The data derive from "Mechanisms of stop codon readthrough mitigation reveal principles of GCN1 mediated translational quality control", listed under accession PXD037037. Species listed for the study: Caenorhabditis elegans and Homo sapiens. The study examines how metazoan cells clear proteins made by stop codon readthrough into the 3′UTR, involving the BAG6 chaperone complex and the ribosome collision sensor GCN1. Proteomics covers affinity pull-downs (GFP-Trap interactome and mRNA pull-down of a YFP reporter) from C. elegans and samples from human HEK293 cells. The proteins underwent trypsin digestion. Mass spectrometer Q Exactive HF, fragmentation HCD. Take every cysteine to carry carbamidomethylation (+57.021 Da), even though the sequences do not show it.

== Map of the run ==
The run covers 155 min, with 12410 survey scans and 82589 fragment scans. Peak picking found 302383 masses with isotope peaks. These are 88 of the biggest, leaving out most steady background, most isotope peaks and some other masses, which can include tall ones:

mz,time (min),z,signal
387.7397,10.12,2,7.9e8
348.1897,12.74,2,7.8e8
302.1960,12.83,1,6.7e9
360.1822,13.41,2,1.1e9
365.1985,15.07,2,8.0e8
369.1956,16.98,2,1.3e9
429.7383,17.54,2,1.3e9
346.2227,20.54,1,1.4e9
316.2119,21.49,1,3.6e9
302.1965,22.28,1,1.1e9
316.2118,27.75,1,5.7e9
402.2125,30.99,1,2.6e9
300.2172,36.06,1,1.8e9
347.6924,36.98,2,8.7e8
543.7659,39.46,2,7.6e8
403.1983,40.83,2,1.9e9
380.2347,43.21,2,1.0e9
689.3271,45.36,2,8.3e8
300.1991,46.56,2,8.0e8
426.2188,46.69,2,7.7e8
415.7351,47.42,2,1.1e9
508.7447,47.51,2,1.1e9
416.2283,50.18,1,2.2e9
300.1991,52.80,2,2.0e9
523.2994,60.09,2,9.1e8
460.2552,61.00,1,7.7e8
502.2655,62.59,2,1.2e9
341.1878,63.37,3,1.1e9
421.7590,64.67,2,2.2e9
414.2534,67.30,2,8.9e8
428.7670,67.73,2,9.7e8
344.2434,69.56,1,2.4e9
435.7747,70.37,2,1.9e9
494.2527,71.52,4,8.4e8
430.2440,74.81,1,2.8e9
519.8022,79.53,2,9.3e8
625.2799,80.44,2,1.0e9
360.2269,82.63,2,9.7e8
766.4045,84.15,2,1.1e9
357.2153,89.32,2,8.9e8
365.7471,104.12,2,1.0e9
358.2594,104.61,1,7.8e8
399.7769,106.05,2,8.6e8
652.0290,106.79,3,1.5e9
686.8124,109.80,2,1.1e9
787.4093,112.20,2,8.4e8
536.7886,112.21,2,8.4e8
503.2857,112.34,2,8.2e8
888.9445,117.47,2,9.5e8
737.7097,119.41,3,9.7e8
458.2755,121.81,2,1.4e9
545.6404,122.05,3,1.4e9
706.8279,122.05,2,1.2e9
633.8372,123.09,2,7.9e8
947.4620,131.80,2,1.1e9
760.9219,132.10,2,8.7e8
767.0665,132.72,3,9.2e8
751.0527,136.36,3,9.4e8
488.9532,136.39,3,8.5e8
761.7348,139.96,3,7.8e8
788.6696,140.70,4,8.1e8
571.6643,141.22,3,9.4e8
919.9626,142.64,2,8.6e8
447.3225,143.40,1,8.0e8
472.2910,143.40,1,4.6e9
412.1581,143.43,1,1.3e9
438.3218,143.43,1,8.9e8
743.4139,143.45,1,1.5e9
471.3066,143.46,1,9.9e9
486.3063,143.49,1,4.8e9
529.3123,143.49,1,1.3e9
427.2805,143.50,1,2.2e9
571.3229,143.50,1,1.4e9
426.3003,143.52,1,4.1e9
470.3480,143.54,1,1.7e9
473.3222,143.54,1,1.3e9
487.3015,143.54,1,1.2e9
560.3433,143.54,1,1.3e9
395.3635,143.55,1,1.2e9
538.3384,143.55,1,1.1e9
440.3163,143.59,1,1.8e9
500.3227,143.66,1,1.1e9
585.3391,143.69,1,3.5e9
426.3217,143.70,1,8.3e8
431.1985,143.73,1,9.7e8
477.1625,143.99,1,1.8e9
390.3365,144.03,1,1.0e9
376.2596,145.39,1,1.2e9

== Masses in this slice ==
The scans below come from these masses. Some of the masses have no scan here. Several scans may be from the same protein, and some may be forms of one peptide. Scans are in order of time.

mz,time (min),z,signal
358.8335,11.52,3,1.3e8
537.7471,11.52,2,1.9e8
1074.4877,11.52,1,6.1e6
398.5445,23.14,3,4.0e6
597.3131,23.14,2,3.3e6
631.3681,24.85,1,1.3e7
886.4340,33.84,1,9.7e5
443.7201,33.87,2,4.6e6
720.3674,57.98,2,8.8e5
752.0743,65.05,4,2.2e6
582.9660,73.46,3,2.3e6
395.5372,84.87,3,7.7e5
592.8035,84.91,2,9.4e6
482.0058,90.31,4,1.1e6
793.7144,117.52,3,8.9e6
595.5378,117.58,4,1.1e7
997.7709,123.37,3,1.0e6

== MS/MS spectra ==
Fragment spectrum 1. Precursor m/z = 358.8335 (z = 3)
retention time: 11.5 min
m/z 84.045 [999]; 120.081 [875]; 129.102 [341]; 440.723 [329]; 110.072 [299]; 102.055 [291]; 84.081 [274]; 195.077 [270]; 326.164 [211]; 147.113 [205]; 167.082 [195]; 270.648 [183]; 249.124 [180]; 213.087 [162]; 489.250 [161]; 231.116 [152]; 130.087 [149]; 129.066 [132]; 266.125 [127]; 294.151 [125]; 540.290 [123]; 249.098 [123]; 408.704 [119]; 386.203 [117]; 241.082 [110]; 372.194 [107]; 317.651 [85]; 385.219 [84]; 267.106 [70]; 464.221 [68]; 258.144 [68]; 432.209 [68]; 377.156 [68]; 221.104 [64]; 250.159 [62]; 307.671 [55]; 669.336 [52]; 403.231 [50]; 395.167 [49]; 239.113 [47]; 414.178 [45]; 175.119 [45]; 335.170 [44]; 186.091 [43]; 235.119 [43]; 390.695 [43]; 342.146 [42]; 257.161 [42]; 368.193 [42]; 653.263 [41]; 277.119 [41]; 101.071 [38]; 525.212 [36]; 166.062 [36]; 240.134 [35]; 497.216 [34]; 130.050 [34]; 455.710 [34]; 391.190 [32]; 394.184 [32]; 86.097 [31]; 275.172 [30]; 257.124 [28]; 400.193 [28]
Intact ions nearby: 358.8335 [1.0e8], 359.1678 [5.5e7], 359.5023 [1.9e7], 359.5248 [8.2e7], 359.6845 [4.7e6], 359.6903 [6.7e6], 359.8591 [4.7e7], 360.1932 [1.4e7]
Candidate sequences: {"EEFEHQQK": "near certain, 99%"}
From: Heat shock protein hsp-1 (hsp-1, P09446) (or a close relative)
Fragment matches: {"84.045": "imm(E-H2O)", "120.081": "imm(F)", "129.102": "y1-H2O", "110.072": "imm(H)", "102.055": "a1", "84.081": "imm(K-NH3)", "326.164": "y5-H2O++", "147.113": "y1", "270.648": "y4++", "130.087": "y1-NH3", "540.290": "y4", "408.704": "y6++", "386.203": "y3-NH3", "241.082": "b2-H2O", "385.219": "y3-H2O", "464.221": "y7-H2O++", "258.144": "y2-NH3", "377.156": "int. EHQ-H2O", "669.336": "y5", "403.231": "y3", "395.167": "int. EHQ", "414.178": "int. FEH", "335.170": "y5++", "257.161": "y2-H2O", "101.071": "imm(Q)", "394.184": "int. HQQ", "275.172": "y2", "400.193": "y6-NH3++"}

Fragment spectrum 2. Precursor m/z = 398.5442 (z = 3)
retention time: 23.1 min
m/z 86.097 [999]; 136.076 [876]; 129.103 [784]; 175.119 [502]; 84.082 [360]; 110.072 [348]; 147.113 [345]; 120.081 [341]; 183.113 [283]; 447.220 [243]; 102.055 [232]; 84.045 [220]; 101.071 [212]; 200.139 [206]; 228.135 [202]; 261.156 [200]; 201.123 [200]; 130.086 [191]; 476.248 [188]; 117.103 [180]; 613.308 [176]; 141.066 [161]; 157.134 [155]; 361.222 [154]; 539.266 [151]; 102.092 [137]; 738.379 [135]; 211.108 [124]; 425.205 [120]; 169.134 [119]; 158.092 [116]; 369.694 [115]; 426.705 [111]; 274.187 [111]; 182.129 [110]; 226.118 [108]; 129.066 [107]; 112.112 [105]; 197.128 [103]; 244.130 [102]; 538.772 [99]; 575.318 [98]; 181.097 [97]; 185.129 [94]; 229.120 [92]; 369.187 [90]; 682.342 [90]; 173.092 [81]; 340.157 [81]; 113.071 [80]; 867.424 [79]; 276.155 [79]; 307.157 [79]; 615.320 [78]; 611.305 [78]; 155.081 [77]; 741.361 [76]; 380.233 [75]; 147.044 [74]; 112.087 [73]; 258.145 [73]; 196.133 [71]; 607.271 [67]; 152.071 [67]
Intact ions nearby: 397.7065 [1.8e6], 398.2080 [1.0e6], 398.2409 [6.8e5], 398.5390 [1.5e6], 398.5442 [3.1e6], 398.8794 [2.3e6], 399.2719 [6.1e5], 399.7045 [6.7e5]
Candidate sequences: {"VQVEYKGENK": "near certain, 99%"}
From: Heat shock protein hsp-1 (hsp-1, P09446)
Fragment matches: {"136.076": "imm(Y)", "129.103": "y1-H2O", "84.082": "imm(K-NH3)", "147.113": "y1", "447.220": "y4", "102.055": "imm(E)", "84.045": "imm(E-H2O)", "101.071": "imm(Q)", "200.139": "a2", "228.135": "b2", "261.156": "y2", "130.086": "y1-NH3", "539.266": "y9-NH3++", "738.379": "y6", "211.108": "b2-NH3", "425.205": "y7-H2O++", "369.694": "y6++", "244.130": "y2-NH3", "538.772": "y9-H2O++", "575.318": "y5", "867.424": "y7"}

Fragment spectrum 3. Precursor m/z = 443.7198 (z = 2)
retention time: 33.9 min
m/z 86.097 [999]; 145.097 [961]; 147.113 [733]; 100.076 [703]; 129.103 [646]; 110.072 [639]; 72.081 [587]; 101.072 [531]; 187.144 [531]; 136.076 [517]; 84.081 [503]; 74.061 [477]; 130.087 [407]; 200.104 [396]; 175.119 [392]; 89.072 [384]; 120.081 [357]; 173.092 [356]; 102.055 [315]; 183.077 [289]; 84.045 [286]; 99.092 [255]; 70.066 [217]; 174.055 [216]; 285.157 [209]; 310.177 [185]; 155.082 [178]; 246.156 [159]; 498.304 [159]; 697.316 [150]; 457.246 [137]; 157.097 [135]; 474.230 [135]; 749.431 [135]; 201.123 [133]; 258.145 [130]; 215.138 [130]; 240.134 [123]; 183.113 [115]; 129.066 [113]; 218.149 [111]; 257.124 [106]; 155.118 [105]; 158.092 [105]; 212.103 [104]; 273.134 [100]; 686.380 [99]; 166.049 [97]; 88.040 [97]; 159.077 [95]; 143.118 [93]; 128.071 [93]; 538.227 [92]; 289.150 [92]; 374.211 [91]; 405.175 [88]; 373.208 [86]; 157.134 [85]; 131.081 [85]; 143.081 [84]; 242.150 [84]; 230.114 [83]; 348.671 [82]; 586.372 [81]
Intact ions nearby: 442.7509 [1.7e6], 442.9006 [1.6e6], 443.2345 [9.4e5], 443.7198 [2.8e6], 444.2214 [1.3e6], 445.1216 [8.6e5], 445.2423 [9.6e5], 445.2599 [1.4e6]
Candidate sequences: {"TAQEFYK": "very likely, 95%"}
From: Putative glucosylceramidase 3 (gba-3, G5ECR8)
Fragment matches: {"145.097": "a2", "147.113": "y1", "129.103": "y1-H2O", "101.072": "imm(Q)", "136.076": "imm(Y)", "84.081": "imm(K-NH3)", "74.061": "a1", "130.087": "y1-NH3", "120.081": "imm(F)", "173.092": "b2", "102.055": "imm(E)", "84.045": "imm(E-H2O)", "310.177": "y2", "155.082": "b2-H2O", "697.316": "y5-NH3", "457.246": "y3", "405.175": "int. QEF", "348.671": "y5-H2O++"}

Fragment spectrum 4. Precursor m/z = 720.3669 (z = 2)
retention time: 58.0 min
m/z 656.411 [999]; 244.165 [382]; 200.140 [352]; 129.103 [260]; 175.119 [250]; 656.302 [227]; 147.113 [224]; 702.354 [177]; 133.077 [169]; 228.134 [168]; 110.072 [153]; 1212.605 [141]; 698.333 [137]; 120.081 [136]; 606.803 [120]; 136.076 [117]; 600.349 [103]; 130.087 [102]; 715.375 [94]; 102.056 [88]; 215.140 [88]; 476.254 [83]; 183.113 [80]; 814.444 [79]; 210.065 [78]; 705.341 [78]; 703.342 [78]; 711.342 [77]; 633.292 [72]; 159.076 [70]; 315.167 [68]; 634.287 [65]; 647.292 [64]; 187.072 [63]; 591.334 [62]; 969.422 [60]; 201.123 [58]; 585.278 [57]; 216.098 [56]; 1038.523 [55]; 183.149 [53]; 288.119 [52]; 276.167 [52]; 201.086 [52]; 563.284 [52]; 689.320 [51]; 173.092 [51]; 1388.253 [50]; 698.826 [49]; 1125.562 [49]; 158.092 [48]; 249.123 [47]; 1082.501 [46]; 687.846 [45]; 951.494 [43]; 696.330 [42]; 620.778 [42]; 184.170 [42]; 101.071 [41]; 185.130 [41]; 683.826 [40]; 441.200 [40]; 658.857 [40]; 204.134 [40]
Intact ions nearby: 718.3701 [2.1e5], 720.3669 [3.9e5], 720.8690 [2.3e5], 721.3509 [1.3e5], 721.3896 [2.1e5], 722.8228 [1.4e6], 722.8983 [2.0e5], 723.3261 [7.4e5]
Candidate sequences: {"NISSSHVDNPLTR": "near certain, 99%"}
From: Suppressor of Ty 6 homolog (emb-5, P34703)
Fragment matches: {"200.140": "a2", "175.119": "y1", "228.134": "b2", "110.072": "imm(H)", "1212.605": "y11", "606.803": "y11++", "600.349": "y5", "715.375": "y6", "476.254": "y8++", "814.444": "y7", "315.167": "b3", "1038.523": "y9", "276.167": "y2", "563.284": "y10++", "1125.562": "y10", "158.092": "y1-NH3", "951.494": "y8"}

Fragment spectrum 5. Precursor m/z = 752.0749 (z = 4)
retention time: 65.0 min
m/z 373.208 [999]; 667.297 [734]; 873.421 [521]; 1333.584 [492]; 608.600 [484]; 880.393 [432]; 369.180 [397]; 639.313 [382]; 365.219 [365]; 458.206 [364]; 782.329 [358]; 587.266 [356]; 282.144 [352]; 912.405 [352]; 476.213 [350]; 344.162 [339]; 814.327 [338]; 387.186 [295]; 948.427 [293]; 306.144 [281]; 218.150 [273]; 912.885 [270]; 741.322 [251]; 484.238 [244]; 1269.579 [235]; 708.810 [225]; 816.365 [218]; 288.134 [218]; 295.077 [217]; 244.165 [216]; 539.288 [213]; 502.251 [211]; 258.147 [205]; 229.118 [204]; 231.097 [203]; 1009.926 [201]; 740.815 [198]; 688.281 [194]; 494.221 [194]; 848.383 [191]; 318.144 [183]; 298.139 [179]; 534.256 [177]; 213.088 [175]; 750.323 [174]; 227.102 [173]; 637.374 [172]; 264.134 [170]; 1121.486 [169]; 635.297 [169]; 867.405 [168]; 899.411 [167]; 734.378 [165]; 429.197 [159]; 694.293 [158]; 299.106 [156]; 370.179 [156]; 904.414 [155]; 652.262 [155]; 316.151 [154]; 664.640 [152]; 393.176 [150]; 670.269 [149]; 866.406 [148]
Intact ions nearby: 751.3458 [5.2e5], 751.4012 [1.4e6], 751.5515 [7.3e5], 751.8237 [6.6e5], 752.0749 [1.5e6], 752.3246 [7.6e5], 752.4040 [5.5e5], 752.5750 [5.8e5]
Candidate sequences: unassigned

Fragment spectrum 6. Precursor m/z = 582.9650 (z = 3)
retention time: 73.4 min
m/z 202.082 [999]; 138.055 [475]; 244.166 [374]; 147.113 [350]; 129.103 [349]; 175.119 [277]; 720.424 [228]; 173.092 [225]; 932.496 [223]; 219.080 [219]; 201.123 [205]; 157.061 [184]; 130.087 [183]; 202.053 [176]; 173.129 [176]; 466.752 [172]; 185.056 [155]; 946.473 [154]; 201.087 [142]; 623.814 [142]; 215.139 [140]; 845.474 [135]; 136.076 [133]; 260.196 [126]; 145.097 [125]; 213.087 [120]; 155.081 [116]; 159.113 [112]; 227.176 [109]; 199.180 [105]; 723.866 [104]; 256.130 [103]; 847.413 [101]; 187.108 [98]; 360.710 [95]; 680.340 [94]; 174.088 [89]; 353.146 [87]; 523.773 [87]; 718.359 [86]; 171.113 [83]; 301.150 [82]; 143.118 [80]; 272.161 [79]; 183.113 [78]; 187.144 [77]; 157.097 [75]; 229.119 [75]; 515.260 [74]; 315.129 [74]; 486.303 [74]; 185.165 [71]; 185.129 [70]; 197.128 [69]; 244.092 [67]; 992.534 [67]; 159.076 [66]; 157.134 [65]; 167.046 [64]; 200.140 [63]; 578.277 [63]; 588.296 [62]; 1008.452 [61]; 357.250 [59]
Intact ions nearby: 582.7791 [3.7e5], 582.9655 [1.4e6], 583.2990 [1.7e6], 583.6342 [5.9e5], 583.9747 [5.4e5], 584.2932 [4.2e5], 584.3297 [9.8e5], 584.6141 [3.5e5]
Candidate sequences: {"SNVSLAENPDHPPTLR": "near certain, 99%"}
From: Suppressor of Ty 6 homolog (emb-5, P34703)
Fragment matches: {"202.082": "b2", "175.119": "y1", "720.424": "y6", "932.496": "y8", "466.752": "y8++", "185.056": "b2-NH3", "623.814": "y11++", "723.866": "y13++", "360.710": "y6++", "174.088": "a2", "523.773": "y9++", "301.150": "b3", "272.161": "int. SLA", "515.260": "y9-NH3++", "315.129": "int. AEN", "486.303": "y4", "588.296": "y10++"}

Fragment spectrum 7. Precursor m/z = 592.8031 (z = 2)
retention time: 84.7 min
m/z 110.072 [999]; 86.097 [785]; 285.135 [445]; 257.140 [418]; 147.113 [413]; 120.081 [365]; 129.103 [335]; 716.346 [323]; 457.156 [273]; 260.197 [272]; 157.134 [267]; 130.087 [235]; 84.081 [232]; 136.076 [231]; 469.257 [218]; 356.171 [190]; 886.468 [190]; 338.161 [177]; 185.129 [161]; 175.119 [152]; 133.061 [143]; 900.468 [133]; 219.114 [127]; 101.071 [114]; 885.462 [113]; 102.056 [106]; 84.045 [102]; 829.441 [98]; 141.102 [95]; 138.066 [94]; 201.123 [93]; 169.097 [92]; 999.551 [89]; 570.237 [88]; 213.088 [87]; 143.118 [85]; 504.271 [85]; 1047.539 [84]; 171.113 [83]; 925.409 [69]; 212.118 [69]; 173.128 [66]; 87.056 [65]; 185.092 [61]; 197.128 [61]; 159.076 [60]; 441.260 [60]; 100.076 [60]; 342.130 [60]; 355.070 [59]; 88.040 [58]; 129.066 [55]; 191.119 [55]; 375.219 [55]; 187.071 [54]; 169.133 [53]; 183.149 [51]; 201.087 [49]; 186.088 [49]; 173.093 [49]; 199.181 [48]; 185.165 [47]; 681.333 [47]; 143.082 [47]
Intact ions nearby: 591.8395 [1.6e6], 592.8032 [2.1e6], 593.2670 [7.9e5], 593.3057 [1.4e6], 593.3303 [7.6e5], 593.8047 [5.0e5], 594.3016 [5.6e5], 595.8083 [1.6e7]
Candidate sequences: {"HFALPDEDLK": "near certain, 99%"}
From: Putative glucosylceramidase 3 (gba-3, G5ECR8)
Fragment matches: {"110.072": "imm(H)", "86.097": "imm(L/I)", "285.135": "b2", "257.140": "a2", "147.113": "y1", "120.081": "imm(F)", "129.103": "y1-H2O", "716.346": "y6", "457.156": "int. PDED", "260.197": "y2", "157.134": "int. AL-CO", "130.087": "y1-NH3", "84.081": "imm(K-NH3)", "469.257": "b4", "356.171": "b3", "338.161": "b3-H2O", "185.129": "int. AL", "900.468": "y8", "219.114": "int. FA", "102.056": "imm(E)", "84.045": "imm(E-H2O)", "829.441": "y7", "570.237": "int. PDEDL", "213.088": "int. PD", "504.271": "y4", "1047.539": "y9", "925.409": "b8", "185.092": "int. PD-CO", "441.260": "a4", "342.130": "int. PDE", "88.040": "imm(D)", "191.119": "int. FA-CO", "375.219": "y3", "681.333": "b6"}

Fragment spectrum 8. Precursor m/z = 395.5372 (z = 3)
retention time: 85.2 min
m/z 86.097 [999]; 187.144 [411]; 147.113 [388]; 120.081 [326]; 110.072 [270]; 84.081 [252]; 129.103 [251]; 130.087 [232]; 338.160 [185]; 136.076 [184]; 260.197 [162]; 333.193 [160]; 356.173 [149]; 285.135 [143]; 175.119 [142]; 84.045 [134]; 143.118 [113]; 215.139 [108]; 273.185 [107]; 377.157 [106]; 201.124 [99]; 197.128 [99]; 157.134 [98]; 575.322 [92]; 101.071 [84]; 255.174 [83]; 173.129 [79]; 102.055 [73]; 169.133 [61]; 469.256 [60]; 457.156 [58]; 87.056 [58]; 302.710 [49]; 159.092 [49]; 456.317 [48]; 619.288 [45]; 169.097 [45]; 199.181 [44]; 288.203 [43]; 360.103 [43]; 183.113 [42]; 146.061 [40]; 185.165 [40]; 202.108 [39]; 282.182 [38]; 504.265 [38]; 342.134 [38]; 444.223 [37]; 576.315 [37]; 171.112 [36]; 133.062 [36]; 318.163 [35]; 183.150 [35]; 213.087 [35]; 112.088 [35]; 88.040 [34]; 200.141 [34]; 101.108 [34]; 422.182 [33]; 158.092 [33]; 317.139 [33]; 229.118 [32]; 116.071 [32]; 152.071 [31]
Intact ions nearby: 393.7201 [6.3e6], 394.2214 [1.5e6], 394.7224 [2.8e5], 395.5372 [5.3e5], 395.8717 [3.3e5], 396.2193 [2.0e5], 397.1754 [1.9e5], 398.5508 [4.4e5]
Same neutral mass as scan 7, in a different charge state and at about the same time. The peaks in common include that scan's b2, b3, b4, y1, y2 and y4.
Candidate sequences: {"HFALPDEDLK": "near certain, 99%"}
From: Putative glucosylceramidase 3 (gba-3, G5ECR8)
Fragment matches: {"86.097": "imm(L/I)", "147.113": "y1", "120.081": "imm(F)", "110.072": "imm(H)", "84.081": "imm(K-NH3)", "129.103": "y1-H2O", "130.087": "y1-NH3", "338.160": "b3-H2O", "260.197": "y2", "356.173": "b3", "285.135": "b2", "84.045": "imm(E-H2O)", "201.124": "int. DL-CO", "102.055": "imm(E)", "469.256": "b4", "457.156": "int. PDED", "619.288": "y5", "360.103": "int. DED", "282.182": "int. ALP", "504.265": "y4", "213.087": "int. PD", "88.040": "imm(D)", "101.108": "imm(K)", "229.118": "int. DL"}

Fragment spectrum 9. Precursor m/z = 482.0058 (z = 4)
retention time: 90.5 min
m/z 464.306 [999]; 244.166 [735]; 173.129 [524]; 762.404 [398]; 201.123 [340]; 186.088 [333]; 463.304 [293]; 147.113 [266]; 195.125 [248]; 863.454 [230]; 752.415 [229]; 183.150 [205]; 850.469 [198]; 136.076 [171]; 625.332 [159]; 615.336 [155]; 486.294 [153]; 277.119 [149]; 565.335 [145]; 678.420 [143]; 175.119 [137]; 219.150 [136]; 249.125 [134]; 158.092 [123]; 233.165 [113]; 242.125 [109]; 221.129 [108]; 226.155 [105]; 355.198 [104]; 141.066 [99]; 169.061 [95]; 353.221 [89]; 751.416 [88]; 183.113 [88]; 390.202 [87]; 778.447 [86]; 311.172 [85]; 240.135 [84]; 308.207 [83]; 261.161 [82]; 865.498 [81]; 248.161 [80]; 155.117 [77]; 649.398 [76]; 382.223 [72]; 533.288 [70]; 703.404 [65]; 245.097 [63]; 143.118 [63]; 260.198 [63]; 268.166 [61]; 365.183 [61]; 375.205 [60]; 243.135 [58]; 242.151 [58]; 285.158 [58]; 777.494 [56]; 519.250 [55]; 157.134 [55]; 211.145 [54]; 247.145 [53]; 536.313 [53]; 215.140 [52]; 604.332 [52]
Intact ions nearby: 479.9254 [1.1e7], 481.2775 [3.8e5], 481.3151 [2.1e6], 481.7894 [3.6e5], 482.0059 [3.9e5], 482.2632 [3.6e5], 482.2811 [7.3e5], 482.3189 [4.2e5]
Candidate sequences: {"FVQPM[Oxidation]IQISHEITTHK": "very likely, 90%"}
From: Suppressor of Ty 6 homolog (emb-5, P34703)
Fragment matches: {"147.113": "y1", "219.150": "a2", "533.288": "y9++", "375.205": "b3", "247.145": "b2"}

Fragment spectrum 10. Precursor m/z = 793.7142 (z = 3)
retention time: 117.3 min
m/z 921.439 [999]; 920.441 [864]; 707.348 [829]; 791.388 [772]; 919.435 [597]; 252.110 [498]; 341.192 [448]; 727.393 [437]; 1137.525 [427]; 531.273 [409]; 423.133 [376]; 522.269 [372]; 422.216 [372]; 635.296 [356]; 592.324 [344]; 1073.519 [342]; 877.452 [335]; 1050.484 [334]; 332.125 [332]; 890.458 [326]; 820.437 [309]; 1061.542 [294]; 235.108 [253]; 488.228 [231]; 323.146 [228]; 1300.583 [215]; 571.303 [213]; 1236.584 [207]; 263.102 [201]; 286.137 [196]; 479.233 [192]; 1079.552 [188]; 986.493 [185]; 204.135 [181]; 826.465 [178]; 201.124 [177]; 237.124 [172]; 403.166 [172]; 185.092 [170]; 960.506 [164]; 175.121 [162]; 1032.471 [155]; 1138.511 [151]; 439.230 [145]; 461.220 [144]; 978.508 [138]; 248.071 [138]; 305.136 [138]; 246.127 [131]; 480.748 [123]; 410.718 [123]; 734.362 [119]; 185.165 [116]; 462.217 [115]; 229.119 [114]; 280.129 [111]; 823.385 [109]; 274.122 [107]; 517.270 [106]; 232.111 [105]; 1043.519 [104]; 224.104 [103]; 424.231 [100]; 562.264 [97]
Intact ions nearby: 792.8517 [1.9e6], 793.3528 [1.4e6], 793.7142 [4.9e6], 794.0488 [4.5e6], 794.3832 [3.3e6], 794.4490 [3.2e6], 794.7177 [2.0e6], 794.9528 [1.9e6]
Candidate sequences: {"HNAVGIDLGTTYSCVGVFM[Oxidation]HGK": "near certain, 99%"}
From: Heat shock protein hsp-1 (hsp-1, P09446)
Fragment matches: {"707.348": "b7", "791.388": "y7", "252.110": "b2", "341.192": "y3", "727.393": "y7-CH4SO", "1137.525": "y10", "531.273": "b11-H2O++", "422.216": "b4", "635.296": "y5", "592.324": "b6", "1073.519": "y10-CH4SO", "877.452": "b9", "1050.484": "y9", "890.458": "y8", "820.437": "b8", "1061.542": "b11-H2O", "488.228": "y4", "323.146": "b3", "1300.583": "y11", "571.303": "y5-CH4SO", "1236.584": "y11-CH4SO", "479.233": "b5", "1079.552": "b11", "986.493": "y9-CH4SO", "204.135": "y2", "201.124": "int. ID-CO", "960.506": "b10-H2O", "439.230": "b9++", "461.220": "b5-H2O", "978.508": "b10", "248.071": "int. SC", "305.136": "b3-H2O", "480.748": "b10-H2O++", "410.718": "b8++", "734.362": "y6", "462.217": "b5-NH3", "229.119": "int. ID", "823.385": "b16++", "424.231": "y4-CH4SO"}

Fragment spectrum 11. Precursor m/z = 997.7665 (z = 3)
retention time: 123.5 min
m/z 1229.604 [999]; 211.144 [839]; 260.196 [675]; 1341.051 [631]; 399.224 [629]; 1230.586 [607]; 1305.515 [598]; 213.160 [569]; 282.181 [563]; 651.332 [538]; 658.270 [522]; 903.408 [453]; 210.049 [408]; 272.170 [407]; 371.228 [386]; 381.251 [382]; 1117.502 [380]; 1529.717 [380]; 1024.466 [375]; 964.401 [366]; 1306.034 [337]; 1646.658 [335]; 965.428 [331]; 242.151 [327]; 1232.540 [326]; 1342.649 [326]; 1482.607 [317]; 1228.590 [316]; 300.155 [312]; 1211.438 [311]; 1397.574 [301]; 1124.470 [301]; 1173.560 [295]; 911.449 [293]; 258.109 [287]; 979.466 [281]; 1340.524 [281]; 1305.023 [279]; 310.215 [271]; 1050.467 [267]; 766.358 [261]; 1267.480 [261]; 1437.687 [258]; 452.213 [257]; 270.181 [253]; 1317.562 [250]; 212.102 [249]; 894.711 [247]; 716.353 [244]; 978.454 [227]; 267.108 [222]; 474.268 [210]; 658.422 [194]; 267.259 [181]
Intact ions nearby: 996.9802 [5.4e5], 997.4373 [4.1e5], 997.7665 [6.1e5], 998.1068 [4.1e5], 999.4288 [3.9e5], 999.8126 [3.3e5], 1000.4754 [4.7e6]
Candidate sequences: {"VPIASCDFSTHEYSYDDVHDDFELK via the M+2 peak": "very likely, 90%"}
From: Putative glucosylceramidase 3 (gba-3, G5ECR8)
Fragment matches: {"260.196": "y2", "1305.515": "y21++ isotope", "282.181": "int. PIA", "651.332": "y5", "903.408": "y7", "371.228": "y3-H2O", "381.251": "b4", "1117.502": "y9", "1232.540": "y10", "1340.524": "y22++", "1305.023": "y21++", "310.215": "b3", "766.358": "y6", "452.213": "y7++"}

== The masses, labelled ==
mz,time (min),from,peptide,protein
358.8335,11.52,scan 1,EEFEHQQK,hsp-1 (or a close relative)
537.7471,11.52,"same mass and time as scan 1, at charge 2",EEFEHQQK,hsp-1 (or a close relative)
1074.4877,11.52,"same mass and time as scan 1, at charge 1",EEFEHQQK,hsp-1 (or a close relative)
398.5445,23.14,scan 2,VQVEYKGENK,hsp-1
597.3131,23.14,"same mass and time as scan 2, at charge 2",VQVEYKGENK,hsp-1
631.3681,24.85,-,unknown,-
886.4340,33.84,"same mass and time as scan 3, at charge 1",TAQEFYK,gba-3
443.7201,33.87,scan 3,TAQEFYK,gba-3
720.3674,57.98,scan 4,NISSSHVDNPLTR,emb-5
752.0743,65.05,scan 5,unknown,-
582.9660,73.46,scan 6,SNVSLAENPDHPPTLR,emb-5
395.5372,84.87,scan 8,HFALPDEDLK,gba-3
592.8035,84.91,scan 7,HFALPDEDLK,gba-3
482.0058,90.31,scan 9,FVQPM[Oxidation]IQISHEITTHK,emb-5
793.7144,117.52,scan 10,HNAVGIDLGTTYSCVGVFM[Oxidation]HGK,hsp-1
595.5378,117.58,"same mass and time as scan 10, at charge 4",HNAVGIDLGTTYSCVGVFM[Oxidation]HGK,hsp-1
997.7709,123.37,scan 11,VPIASCDFSTHEYSYDDVHDDFELK via the M+2 peak,gba-3

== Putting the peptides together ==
- Scans 1, 2 and 10: 3 peptides of Heat shock protein hsp-1 (hsp-1, P09446). These scans cover residues 4-25, 104-113 and 591-598 of its 640 residues. 1 of the peptides could also come from a close relative.
- Scans 3, 7, 8 and 11: 3 peptides of Putative glucosylceramidase 3 (gba-3, G5ECR8). These scans cover residues 147-181 and 430-436 of its 522 residues.
- Scans 4, 6 and 9: 3 peptides of Suppressor of Ty 6 homolog (emb-5, P34703). These scans cover residues 865-880, 1214-1226 and 1383-1398 of its 1521 residues.